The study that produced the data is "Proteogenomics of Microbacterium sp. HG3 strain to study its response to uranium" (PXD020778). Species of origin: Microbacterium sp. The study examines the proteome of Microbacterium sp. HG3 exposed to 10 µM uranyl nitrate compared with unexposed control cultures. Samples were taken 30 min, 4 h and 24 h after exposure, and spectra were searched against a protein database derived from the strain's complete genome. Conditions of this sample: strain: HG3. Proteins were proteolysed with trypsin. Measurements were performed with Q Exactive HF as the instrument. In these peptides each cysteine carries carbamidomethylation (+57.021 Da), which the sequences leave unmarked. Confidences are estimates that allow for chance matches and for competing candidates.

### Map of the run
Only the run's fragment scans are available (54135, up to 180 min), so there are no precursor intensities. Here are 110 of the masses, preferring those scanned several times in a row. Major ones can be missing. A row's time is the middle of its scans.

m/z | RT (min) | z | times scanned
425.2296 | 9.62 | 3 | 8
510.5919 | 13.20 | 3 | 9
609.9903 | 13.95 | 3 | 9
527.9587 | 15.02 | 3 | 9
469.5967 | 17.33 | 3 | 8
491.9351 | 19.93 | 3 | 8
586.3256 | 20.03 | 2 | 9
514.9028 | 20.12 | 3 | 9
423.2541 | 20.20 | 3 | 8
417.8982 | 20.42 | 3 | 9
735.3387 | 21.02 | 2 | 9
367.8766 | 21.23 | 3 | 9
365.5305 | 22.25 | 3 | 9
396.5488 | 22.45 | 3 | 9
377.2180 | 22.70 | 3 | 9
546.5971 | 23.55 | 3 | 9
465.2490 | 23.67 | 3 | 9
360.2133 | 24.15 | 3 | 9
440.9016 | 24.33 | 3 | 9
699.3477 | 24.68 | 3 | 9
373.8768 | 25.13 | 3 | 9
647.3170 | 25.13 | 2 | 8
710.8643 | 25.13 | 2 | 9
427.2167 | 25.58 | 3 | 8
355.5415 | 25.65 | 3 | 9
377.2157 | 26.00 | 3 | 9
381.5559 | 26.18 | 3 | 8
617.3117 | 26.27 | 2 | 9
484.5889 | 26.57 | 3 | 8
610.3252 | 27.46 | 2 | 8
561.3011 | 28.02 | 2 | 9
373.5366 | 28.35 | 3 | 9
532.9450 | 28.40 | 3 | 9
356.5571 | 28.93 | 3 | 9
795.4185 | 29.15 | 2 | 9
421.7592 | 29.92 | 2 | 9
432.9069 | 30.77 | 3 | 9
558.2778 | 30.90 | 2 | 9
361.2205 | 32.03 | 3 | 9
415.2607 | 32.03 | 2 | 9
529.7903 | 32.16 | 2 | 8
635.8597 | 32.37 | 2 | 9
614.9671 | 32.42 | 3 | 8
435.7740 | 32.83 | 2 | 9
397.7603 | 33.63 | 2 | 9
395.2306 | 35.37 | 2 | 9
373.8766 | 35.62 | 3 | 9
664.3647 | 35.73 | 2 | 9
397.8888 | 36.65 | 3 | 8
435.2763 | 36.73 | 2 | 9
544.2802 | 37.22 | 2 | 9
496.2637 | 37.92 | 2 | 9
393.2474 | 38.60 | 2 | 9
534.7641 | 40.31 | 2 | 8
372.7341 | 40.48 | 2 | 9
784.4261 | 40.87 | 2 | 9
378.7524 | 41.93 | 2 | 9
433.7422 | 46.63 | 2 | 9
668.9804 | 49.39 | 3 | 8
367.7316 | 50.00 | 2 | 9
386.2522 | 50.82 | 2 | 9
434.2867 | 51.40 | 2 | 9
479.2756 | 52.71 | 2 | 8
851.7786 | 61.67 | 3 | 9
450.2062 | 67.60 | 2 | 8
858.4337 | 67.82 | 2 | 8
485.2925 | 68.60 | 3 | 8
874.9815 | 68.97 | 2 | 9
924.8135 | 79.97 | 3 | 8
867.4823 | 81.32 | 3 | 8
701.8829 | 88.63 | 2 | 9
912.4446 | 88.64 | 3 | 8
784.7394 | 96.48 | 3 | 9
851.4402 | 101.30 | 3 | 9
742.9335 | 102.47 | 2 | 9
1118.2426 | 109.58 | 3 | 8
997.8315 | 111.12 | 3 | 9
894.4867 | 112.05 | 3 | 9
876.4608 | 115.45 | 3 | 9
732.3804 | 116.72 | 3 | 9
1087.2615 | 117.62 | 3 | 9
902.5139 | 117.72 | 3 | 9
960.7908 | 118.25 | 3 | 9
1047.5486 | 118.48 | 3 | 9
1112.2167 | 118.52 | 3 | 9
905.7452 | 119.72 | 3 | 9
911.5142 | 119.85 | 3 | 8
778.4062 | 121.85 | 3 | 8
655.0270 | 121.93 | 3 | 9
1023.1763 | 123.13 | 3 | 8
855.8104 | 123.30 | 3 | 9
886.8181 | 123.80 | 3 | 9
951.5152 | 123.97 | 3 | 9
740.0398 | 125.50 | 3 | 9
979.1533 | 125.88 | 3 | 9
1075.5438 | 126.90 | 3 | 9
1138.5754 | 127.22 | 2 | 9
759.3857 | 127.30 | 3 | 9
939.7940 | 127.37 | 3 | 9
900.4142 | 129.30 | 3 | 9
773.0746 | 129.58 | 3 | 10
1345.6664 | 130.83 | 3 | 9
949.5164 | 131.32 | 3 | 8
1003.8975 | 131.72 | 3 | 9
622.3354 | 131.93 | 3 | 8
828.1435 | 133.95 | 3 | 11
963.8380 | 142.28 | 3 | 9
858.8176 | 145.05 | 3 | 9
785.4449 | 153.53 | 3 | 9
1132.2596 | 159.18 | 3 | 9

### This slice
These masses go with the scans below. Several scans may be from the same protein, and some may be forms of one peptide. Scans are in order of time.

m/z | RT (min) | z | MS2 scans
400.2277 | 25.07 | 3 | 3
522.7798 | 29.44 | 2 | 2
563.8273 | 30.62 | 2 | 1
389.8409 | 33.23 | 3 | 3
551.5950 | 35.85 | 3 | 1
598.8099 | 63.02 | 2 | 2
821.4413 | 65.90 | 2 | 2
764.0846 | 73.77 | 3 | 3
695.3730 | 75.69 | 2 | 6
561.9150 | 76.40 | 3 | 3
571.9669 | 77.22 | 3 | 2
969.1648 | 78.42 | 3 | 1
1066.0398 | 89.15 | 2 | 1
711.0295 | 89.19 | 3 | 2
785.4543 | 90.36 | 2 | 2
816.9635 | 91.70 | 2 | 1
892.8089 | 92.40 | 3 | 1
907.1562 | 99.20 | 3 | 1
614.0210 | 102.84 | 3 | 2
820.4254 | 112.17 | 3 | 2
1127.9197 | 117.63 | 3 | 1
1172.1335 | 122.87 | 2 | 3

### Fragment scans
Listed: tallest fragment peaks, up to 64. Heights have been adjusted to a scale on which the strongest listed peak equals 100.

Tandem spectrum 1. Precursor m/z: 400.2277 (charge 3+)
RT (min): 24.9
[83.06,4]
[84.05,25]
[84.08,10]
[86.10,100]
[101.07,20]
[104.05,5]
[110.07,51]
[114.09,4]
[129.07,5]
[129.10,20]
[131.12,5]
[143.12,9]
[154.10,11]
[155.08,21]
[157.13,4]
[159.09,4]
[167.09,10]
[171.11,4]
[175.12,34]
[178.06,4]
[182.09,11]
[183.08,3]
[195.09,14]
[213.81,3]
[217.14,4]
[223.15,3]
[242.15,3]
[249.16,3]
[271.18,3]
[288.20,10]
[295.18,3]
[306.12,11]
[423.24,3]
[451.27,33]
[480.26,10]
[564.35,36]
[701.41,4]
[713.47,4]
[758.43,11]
Peptide call: QALQGHLYIR 99%
Protein: SseB family protein (PWF71_04705, A0AAJ5VD23, Microbacterium maritypicum)
Assignments: 86.10 = imm. L/I, 110.07 = imm. H, 564.35 = y4, 175.12 = y1, 451.27 = y3, 84.05 = imm. Q-NH3, 101.07 = a1, 195.09 = internal-GH, 182.09 = b2-H2O, 758.43 = y6, 480.26 = b5-H2O, 288.20 = y2, 167.09 = internal-GH-CO, 701.41 = y5, 242.15 = internal-LQ, 423.24 = b4-H2O, 271.18 = y2-NH3, 295.18 = b3-H2O, 183.08 = b2-NH3

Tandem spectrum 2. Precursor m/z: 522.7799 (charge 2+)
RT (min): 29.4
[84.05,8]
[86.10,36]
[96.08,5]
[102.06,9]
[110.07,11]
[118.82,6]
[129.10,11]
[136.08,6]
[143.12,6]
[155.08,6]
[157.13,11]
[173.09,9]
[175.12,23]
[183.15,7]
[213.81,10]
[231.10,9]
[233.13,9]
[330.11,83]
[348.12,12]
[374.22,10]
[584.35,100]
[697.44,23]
Peptide call: EAM(ox)LPIAQR 99%
Protein: Pantetheine-phosphate adenylyltransferase (coaD, A0ACD4B1J3, Microbacterium maritypicum)
Assignments: 584.35 = y5, 330.11 = b3-H2O, 86.10 = imm. L/I, 175.12 = y1, 697.44 = y6, 348.12 = b3, 374.22 = y3, 102.06 = a1, 173.09 = a2, 84.05 = imm. E-H2O

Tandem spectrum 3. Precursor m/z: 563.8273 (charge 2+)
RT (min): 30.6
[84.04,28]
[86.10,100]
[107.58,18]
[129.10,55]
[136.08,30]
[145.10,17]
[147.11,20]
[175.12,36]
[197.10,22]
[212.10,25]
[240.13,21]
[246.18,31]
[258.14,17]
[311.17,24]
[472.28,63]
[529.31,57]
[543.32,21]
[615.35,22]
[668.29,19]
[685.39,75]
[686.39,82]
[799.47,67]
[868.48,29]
Peptide call: VGTALAAAPEVK 99%
Protein: Lrp/AsnC family transcriptional regulator (NMQ05_18085, A0ACD4B682, Microbacterium maritypicum)
Assignments: 86.10 = imm. L/I, 685.39 = y7, 472.28 = y4, 129.10 = a2, 246.18 = y2, 84.04 = imm. E-H2O, 311.17 = b4-H2O, 543.32 = y5, 240.13 = b3-H2O, 147.11 = y1, 258.14 = b3

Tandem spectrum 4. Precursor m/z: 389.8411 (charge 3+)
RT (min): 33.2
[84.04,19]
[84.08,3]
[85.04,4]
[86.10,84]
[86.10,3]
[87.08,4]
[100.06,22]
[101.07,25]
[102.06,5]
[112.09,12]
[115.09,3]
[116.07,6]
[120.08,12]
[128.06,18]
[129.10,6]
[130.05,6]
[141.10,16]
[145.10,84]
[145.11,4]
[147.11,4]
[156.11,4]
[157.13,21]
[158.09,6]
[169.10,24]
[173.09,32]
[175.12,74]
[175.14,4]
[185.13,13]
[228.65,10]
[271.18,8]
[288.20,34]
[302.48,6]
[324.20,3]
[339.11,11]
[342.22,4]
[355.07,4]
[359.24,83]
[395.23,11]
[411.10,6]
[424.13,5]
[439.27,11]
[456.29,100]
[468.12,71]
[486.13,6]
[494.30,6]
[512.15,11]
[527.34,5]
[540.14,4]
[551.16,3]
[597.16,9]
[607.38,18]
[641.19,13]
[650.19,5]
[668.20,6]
Peptide call: unidentified

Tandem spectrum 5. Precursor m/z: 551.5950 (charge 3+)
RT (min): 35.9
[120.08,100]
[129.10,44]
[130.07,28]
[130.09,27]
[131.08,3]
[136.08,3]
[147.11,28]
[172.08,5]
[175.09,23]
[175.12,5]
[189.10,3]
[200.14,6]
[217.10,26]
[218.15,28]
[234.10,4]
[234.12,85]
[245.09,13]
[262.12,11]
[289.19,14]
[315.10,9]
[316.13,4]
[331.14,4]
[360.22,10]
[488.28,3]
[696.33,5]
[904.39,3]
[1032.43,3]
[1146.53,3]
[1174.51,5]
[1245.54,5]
Peptide call: NFSAEEREAMQAAAK 90%
Protein: DUF1801 domain-containing protein (NMQ05_00085, A0ACD4B5N1, Microbacterium maritypicum)
Assignments: 120.08 = imm. F, 234.12 = a2, 129.10 = y1-H2O, 147.11 = y1, 218.15 = y2, 130.09 = y1-NH3, 289.19 = y3, 245.09 = b2-NH3, 262.12 = b2, 360.22 = y4, 200.14 = y2-H2O, 696.33 = y13^2+, 331.14 = b3-H2O, 488.28 = y5

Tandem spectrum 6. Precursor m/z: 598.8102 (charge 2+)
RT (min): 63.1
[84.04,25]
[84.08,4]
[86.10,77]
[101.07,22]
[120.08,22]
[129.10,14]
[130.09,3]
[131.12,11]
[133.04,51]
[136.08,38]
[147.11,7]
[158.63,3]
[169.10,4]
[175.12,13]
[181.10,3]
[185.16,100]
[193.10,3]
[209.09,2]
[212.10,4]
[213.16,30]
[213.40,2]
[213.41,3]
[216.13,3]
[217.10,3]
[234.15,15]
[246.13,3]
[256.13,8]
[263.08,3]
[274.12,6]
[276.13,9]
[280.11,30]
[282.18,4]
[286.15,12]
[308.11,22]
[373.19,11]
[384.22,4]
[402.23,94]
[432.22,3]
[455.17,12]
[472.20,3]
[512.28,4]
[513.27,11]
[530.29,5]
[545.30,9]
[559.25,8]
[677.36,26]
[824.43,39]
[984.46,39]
Peptide call: VLCFFQPASK 99%
Protein: DUF1801 domain-containing protein (NMQ05_00085, A0ACD4B5N1, Microbacterium maritypicum)
Assignments: 185.16 = a2, 402.23 = y4, 86.10 = imm. L/I, 133.04 = imm. C(cam), 824.43 = y7, 984.46 = y8, 213.16 = b2, 280.11 = internal-CF-CO, 677.36 = y6, 84.04 = imm. Q-NH3, 308.11 = internal-CF, 120.08 = imm. F, 101.07 = imm. Q, 234.15 = y2, 129.10 = y1-H2O, 455.17 = internal-CFF, 373.19 = b3, 513.27 = y5-NH3, 276.13 = internal-FQ, 256.13 = internal-PAS, 147.11 = y1, 530.29 = y5, 384.22 = y4-H2O, 512.28 = y5-H2O, 84.08 = imm. K-NH3, 169.10 = internal-PA, 216.13 = y2-H2O, 130.09 = y1-NH3

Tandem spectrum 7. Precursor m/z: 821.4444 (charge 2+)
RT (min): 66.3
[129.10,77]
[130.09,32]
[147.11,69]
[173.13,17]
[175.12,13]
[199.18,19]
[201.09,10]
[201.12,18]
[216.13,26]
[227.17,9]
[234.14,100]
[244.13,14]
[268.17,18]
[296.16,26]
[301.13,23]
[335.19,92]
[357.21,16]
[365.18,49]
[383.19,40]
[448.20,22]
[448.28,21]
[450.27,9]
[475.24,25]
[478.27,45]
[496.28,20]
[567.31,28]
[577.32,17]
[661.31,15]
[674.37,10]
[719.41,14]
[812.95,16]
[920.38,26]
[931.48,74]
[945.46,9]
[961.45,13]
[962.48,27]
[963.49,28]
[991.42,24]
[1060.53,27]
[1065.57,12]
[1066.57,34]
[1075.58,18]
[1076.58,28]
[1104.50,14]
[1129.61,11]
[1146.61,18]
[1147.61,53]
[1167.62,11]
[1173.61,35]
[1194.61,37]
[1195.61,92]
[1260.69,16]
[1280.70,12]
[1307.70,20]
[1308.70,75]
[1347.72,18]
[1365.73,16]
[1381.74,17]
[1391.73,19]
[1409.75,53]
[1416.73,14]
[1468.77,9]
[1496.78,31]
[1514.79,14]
Peptide call: (pyro)-QAISLAINRDEITSK 99%
Assignments: 234.14 = y2, 335.19 = y3, 129.10 = y1-H2O, 147.11 = y1, 365.18 = b4-H2O, 478.27 = b5-H2O, 383.19 = b4, 1194.61 = b11, 130.09 = y1-NH3, 567.31 = b6, 963.49 = y8 iso1, 962.48 = y8, 216.13 = y2-H2O, 296.16 = b3, 448.28 = y4, 1307.70 = b12, 496.28 = b5, 201.12 = internal-IS, 268.17 = a3, 1075.58 = y9, 1146.61 = y10, 173.13 = internal-IS-CO, 577.32 = y5, 1065.57 = b10, 945.46 = y8-NH3
Likely interfering peptide: LISGVLEPDTGTALTR/2 at m/z 821.96, with 175.12 = y1, 227.17 = b2, 719.41 = y7, 931.48 = y9, 1060.53 = y10, 1173.61 = y11, 1416.73 = y14

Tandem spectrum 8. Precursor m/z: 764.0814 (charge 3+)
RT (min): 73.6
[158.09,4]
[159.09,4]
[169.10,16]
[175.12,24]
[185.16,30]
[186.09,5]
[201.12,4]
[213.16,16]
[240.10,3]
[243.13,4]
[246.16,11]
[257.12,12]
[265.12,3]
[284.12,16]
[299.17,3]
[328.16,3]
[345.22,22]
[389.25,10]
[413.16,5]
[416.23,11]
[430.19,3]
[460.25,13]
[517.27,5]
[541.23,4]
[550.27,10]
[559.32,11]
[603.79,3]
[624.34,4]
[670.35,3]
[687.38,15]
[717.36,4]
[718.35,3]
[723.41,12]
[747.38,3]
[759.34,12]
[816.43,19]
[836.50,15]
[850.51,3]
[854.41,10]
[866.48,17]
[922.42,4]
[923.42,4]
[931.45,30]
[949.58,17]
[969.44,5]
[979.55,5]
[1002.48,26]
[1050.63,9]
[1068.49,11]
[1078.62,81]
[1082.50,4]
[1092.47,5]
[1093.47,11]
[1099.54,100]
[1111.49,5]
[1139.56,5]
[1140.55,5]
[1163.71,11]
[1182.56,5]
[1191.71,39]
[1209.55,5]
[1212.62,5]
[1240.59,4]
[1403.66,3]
Peptide call: VLAARPDLLELPADEQVDVAR 90%
Assignments: 1099.54 = y10, 1078.62 = b10, 1191.71 = b11, 931.45 = y8, 185.16 = a2, 1002.48 = y9, 175.12 = y1, 345.22 = y3, 816.43 = y7, 949.58 = b9, 169.10 = internal-PA, 284.12 = internal-PAD, 213.16 = b2, 836.50 = b8, 687.38 = y6, 460.25 = y4, 723.41 = b7, 246.16 = y2, 559.32 = y5, 1163.71 = a11, 550.27 = y10^2+, 1050.63 = a10, 413.16 = internal-PADE, 1212.62 = y11, 1082.50 = y10-NH3, 158.09 = y1-NH3, 243.13 = internal-LE, 670.35 = y6-NH3

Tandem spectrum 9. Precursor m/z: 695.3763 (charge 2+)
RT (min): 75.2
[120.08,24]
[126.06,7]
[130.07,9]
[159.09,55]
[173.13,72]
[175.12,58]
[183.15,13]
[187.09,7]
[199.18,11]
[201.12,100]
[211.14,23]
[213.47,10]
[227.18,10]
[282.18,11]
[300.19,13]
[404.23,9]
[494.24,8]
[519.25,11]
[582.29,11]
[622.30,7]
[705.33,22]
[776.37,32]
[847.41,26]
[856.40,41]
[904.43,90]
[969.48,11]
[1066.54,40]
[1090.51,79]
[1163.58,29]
Peptide call: ILPPLAYQGFDR 90%
Assignments: 175.12 = y1, 856.40 = y7, 1066.54 = y9, 1163.58 = y10, 120.08 = imm. F, 969.48 = y8, 282.18 = internal-PLA, 582.29 = y10^2+, 199.18 = a2, 227.18 = b2, 494.24 = y4, 622.30 = y5
Likely interfering peptide: SLVWGAAWDQTR/2 at m/z 695.35, with 201.12 = b2, 300.19 = b3, 404.23 = y3, 519.25 = y4, 705.33 = y5, 776.37 = y6, 847.41 = y7, 904.43 = y8, 1090.51 = y9

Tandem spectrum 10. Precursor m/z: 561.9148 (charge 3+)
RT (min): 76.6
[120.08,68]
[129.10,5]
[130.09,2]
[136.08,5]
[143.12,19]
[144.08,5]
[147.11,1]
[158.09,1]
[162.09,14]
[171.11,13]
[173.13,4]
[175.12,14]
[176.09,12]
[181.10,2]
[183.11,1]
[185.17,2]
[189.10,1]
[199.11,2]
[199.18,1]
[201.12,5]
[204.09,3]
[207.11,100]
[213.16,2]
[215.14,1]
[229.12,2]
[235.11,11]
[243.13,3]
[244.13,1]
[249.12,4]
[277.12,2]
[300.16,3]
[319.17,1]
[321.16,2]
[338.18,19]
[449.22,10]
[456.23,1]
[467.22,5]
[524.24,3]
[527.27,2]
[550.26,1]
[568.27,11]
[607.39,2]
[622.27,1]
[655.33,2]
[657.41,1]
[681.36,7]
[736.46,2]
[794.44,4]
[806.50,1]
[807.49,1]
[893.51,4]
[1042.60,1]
Peptide call: unknown

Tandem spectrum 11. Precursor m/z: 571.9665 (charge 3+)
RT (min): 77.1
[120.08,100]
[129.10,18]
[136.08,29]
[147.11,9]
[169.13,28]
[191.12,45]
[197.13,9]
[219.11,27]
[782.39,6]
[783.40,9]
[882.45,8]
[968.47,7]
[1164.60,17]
Peptide call: AFFALPVDNFTTKDK 90%
Assignments: 120.08 = imm. F, 191.12 = a2, 169.13 = internal-PV-CO, 219.11 = b2, 129.10 = y1-H2O, 1164.60 = y10, 147.11 = y1, 197.13 = internal-PV, 968.47 = y8

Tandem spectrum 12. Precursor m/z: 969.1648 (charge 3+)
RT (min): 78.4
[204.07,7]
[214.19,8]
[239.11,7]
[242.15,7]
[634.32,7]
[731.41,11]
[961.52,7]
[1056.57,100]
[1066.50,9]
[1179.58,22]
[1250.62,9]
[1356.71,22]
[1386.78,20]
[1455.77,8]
Peptide call: RYQGEFIDGIAAEVDGKPIDELNVTR 90%
Assignments: 1056.57 = y9, 1179.58 = b10, 1356.71 = y12, 731.41 = y6, 1066.50 = b9, 1250.62 = b11, 1455.77 = y13, 242.15 = internal-GIA

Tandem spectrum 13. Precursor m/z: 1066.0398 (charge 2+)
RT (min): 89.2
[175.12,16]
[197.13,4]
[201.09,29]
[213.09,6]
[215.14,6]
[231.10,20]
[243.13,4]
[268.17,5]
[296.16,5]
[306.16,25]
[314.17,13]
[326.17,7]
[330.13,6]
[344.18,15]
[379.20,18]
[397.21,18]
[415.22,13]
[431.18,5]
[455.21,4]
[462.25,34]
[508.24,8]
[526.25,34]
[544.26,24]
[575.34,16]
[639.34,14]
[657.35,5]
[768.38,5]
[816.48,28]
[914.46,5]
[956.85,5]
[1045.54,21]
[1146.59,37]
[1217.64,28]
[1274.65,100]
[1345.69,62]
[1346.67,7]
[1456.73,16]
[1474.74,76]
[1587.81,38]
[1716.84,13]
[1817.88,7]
Peptide call: EALTEIEAGATNDQLLGVMR 99%
Protein: SseB family protein (PWF71_04705, A0AAJ5VD23, Microbacterium maritypicum)
Assignments: 1274.65 = y12, 1474.74 = y14, 1345.69 = y13, 1587.81 = y15, 1146.59 = y10, 526.25 = b5-H2O, 462.25 = y4, 201.09 = b2, 1217.64 = y11, 816.48 = y7, 306.16 = y2, 544.26 = b5, 1045.54 = y9, 231.10 = internal-TE, 397.21 = b4-H2O, 1456.73 = y14-H2O, 175.12 = y1, 575.34 = y5, 344.18 = internal-LTE, 639.34 = b6-H2O, 415.22 = b4, 1716.84 = y16, 314.17 = b3, 1817.88 = y17, 326.17 = internal-LTE-H2O, 215.14 = internal-LT, 213.09 = internal-TE-H2O, 768.38 = b7-H2O, 657.35 = b6, 296.16 = b3-H2O, 914.46 = b9, 243.13 = internal-EI, 197.13 = internal-LT-H2O

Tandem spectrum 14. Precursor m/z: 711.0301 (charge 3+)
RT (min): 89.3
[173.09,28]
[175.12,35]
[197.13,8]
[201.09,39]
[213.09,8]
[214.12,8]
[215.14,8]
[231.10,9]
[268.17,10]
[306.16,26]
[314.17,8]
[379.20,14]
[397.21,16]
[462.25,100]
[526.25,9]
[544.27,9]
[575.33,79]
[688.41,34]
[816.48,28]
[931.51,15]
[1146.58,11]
Same neutral mass as scan 13, at another charge and at about the same time. Shared peaks include scan 13's b2, b3, b5, y1, y2, y4, y5 and y7.
Peptide call: EALTEIEAGATNDQLLGVMR 99%
Protein: SseB family protein (PWF71_04705, A0AAJ5VD23, Microbacterium maritypicum)
Assignments: 462.25 = y4, 575.33 = y5, 201.09 = b2, 175.12 = y1, 688.41 = y6, 816.48 = y7, 173.09 = a2, 306.16 = y2, 397.21 = b4-H2O, 931.51 = y8, 231.10 = internal-TE, 526.25 = b5-H2O, 544.27 = b5, 314.17 = b3, 197.13 = internal-LT-H2O, 213.09 = internal-TE-H2O, 215.14 = internal-LT

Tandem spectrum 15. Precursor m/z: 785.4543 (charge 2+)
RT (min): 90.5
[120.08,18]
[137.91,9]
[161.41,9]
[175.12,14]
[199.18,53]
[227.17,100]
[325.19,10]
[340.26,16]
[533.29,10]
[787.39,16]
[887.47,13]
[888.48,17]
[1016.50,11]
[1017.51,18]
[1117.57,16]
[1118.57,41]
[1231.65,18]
Peptide call: LLILTEGPTVWTAR 99%
Assignments: 227.17 = b2, 199.18 = a2, 340.26 = b3, 1117.57 = y10, 175.12 = y1, 887.47 = y8, 1016.50 = y9, 533.29 = y4

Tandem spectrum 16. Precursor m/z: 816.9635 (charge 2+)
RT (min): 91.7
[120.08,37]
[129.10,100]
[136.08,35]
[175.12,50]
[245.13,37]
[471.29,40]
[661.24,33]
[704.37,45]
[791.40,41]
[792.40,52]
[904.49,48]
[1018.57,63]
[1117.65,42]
Peptide call: MLTVAVLISGTGSNLR picked at isotope +1 90%
Protein: Phosphoribosylglycinamide formyltransferase (purN, A0ACD4B9G1, Microbacterium maritypicum)
Assignments: 792.40 = y8 iso1, 175.12 = y1, 904.49 = y9, 704.37 = y7, 791.40 = y8, 245.13 = b2

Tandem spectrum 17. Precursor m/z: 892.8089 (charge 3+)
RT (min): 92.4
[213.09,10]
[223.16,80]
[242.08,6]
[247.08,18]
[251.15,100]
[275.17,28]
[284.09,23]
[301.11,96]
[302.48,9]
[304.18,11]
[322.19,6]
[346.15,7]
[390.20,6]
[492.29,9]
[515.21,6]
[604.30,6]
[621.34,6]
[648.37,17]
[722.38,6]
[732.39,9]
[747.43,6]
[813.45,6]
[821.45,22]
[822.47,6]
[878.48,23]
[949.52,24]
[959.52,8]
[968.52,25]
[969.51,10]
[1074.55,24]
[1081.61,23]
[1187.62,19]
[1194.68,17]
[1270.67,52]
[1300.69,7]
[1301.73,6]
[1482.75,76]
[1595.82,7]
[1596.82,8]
Peptide call: HLAGIETVFLLPDPSHAMVSSSLVR 99%
Protein: Pantetheine-phosphate adenylyltransferase (coaD, A0ACD4B1J3, Microbacterium maritypicum)
Assignments: 251.15 = b2, 223.16 = a2, 1482.75 = y14, 1270.67 = y12, 968.52 = b9, 949.52 = y9, 878.48 = y8, 1081.61 = b10, 821.45 = b8, 1194.68 = b11, 648.37 = y6, 304.18 = b3-H2O, 969.51 = y18-NH3^2+, 213.09 = internal-PD, 492.29 = b5, 1596.82 = y15 iso1, 1595.82 = y15, 722.38 = b7, 621.34 = b6, 747.43 = y7, 322.19 = b3
Likely interfering peptide: NGEVDMVETGSQELIDQVKDVDGAK/3 at m/z 892.76, with 275.17 = y3, 301.11 = b3, 390.20 = y4, 515.21 = b5, 604.30 = y6, 732.39 = y7, 959.52 = y9

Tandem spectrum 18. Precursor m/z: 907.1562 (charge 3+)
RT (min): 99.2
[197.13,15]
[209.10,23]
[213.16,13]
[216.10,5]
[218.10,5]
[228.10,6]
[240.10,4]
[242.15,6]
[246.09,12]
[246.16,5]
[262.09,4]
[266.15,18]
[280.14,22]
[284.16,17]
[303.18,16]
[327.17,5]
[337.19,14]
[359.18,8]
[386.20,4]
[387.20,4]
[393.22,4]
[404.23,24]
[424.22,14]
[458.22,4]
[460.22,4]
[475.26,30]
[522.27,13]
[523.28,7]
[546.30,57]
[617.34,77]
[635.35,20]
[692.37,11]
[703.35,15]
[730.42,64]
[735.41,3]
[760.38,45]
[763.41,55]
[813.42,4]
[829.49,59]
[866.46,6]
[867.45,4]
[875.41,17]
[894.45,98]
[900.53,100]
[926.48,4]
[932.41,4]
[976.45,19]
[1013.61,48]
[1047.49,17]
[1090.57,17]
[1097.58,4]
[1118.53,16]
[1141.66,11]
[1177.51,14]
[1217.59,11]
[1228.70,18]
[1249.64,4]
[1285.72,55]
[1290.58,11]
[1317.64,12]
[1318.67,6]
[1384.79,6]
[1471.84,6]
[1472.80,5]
Peptide call: AHALELGAMPVSASVGSQIAVLAAATGAR 99%
Assignments: 900.53 = y10, 894.45 = b9, 617.34 = y7, 730.42 = y8, 829.49 = y9, 546.30 = y6, 763.41 = b8, 1285.72 = y14, 1013.61 = y11, 475.26 = y5, 404.23 = y4, 209.10 = b2, 280.14 = b3, 635.35 = b6, 1228.70 = y13, 266.15 = internal-PVS-H2O, 1090.57 = b11, 284.16 = internal-PVS, 303.18 = y3, 197.13 = internal-PV, 522.27 = b5, 213.16 = internal-VL, 692.37 = b7, 1141.66 = y12, 242.15 = internal-QI, 1384.79 = y15, 866.46 = a9, 216.10 = internal-SQ, 246.16 = y2, 393.22 = b4, 386.20 = internal-GSQI, 387.20 = y4-NH3, 735.41 = a8
Likely interfering peptide: NMITGAAQM(ox)DGAILVVAATDGPMAQTR/3 at m/z 907.11, with 246.09 = b2, 359.18 = b3, 460.22 = b4, 703.35 = y6, 760.38 = y7, 875.41 = y8, 976.45 = y9, 1047.49 = y10, 1118.53 = y11, 1217.59 = y12, 1290.58 = b13

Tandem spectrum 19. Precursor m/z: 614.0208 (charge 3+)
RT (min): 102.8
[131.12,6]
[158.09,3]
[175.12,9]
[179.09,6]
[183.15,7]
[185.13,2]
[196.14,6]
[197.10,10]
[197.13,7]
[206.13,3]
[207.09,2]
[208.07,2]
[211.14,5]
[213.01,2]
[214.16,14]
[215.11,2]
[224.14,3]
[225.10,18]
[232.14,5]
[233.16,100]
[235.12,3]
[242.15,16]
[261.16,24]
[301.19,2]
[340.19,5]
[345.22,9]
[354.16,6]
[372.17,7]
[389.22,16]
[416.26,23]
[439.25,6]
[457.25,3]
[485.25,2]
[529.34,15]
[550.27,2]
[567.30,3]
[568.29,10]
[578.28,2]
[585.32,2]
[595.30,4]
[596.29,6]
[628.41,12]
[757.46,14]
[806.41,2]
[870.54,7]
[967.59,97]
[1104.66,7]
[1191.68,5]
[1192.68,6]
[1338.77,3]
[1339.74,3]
Peptide call: FLQLFSHPLEVIALGR 99%
Protein: SseB family protein (PWF71_04705, A0AAJ5VD23, Microbacterium maritypicum)
Assignments: 233.16 = a2, 967.59 = y9, 261.16 = b2, 416.26 = y4, 225.10 = internal-SH, 242.15 = internal-LQ, 389.22 = b3, 529.34 = y5, 757.46 = y7, 214.16 = internal-LQ-CO, 628.41 = y6, 197.10 = internal-SH-CO, 175.12 = y1, 345.22 = y3, 183.15 = internal-PL-CO, 870.54 = y8, 1104.66 = y10, 372.17 = internal-FSH, 354.16 = internal-FSH-H2O, 1192.68 = y11 iso1, 211.14 = internal-PL, 1191.68 = y11, 232.14 = y2, 340.19 = internal-PLE, 235.12 = internal-HP, 1338.77 = y12, 158.09 = y1-NH3, 485.25 = internal-LFSH, 215.11 = y2-NH3, 207.09 = internal-SH-H2O

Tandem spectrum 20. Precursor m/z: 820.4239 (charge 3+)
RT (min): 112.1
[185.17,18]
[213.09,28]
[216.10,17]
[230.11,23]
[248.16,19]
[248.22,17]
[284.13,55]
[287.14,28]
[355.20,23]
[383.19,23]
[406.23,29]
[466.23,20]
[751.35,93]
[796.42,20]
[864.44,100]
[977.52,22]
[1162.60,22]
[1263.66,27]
Peptide call: TQGSIIDVPDAVTNALLSEESATK 90%
Assignments: 864.44 = y8, 751.35 = y7, 284.13 = internal-PDA, 406.23 = y4, 213.09 = b2-NH3, 287.14 = b3, 1263.66 = y12, 230.11 = b2, 383.19 = internal-VPDA, 1162.60 = y11, 977.52 = y9, 796.42 = b8-H2O, 248.16 = y2, 216.10 = internal-TN

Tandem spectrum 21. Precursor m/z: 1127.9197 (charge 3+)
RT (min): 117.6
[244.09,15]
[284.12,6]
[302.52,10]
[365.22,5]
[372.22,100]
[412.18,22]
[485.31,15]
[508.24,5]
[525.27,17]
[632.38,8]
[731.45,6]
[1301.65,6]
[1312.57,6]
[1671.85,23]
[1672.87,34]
Peptide call: ENPAITVTDADQGIVLAPADGDSDLGLVFIPGAK picked at isotope +2 60%; something else 40%
Assignments: 372.22 = y4, 1672.87 = y17 iso1, 1671.85 = y17, 412.18 = b4, 525.27 = b5, 485.31 = y5, 244.09 = b2, 632.38 = y6, 731.45 = y7, 284.12 = internal-PAD, 508.24 = b5-NH3

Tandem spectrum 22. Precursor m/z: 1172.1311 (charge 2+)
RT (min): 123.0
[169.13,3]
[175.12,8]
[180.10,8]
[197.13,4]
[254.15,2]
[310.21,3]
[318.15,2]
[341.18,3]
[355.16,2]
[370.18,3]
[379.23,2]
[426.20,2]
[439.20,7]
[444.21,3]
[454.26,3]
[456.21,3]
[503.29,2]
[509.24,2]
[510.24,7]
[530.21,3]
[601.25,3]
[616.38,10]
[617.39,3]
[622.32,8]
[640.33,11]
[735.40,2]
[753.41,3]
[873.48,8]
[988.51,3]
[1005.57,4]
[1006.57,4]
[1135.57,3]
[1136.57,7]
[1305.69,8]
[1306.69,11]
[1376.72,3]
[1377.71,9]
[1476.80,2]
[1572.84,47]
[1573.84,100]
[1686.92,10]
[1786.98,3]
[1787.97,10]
Peptide call: LADGSLTLPVAGIFDAADISAAVR 90%
Assignments: 1572.84 = y16, 1306.69 = y13 iso1, 640.33 = b7-H2O, 616.38 = y6, 1305.69 = y13, 175.12 = y1, 873.48 = y9, 753.41 = b8-H2O, 1135.57 = y11, 444.21 = b5, 1376.72 = y14, 1786.98 = y18, 988.51 = y10, 310.21 = internal-LPV, 503.29 = y5, 426.20 = b5-H2O

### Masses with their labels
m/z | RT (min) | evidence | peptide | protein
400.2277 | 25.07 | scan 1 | QALQGHLYIR | SseB family protein (A0AAJ5VD23)
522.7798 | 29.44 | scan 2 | EAM(ox)LPIAQR | coaD
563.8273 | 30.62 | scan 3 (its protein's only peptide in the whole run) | VGTALAAAPEVK | Lrp/AsnC family transcriptional regulator (A0ACD4B682) (rests on one peptide)
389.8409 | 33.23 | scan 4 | unlabelled | -
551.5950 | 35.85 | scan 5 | NFSAEEREAMQAAAK | DUF1801 domain-containing protein (A0ACD4B5N1)
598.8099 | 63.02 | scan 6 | VLCFFQPASK | DUF1801 domain-containing protein (A0ACD4B5N1)
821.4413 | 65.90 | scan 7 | (pyro)-QAISLAINRDEITSK | -
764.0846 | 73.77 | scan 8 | VLAARPDLLELPADEQVDVAR | -
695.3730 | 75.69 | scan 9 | ILPPLAYQGFDR | -
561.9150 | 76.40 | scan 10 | unlabelled | -
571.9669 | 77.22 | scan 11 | AFFALPVDNFTTKDK | -
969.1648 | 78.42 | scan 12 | RYQGEFIDGIAAEVDGKPIDELNVTR | -
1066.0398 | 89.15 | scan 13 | EALTEIEAGATNDQLLGVMR | SseB family protein (A0AAJ5VD23)
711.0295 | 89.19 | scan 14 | EALTEIEAGATNDQLLGVMR | SseB family protein (A0AAJ5VD23)
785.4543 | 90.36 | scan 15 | LLILTEGPTVWTAR | -
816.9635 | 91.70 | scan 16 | MLTVAVLISGTGSNLR picked at isotope +1 | purN
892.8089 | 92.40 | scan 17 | HLAGIETVFLLPDPSHAMVSSSLVR | coaD
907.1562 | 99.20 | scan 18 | AHALELGAMPVSASVGSQIAVLAAATGAR | -
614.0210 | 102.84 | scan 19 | FLQLFSHPLEVIALGR | SseB family protein (A0AAJ5VD23)
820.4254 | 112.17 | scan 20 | TQGSIIDVPDAVTNALLSEESATK | -
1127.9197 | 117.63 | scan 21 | ENPAITVTDADQGIVLAPADGDSDLGLVFIPGAK picked at isotope +2 (uncertain) | -
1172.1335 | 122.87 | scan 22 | LADGSLTLPVAGIFDAADISAAVR | -

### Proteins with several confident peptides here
- Scans 1, 13, 14 and 19: 3 peptides of SseB family protein (PWF71_04705, A0AAJ5VD23, Microbacterium maritypicum). These scans cover residues 133-162 and 317-332 of its 385 residues.
- Scans 2 and 17: 2 peptides of Pantetheine-phosphate adenylyltransferase (coaD, A0ACD4B1J3, Microbacterium maritypicum). These scans cover residues 44-52 and 113-137 of its 165 residues.
- Scans 5 and 6: 2 peptides of DUF1801 domain-containing protein (NMQ05_00085, A0ACD4B5N1, Microbacterium maritypicum). These scans cover residues 7-21 and 91-100 of its 148 residues.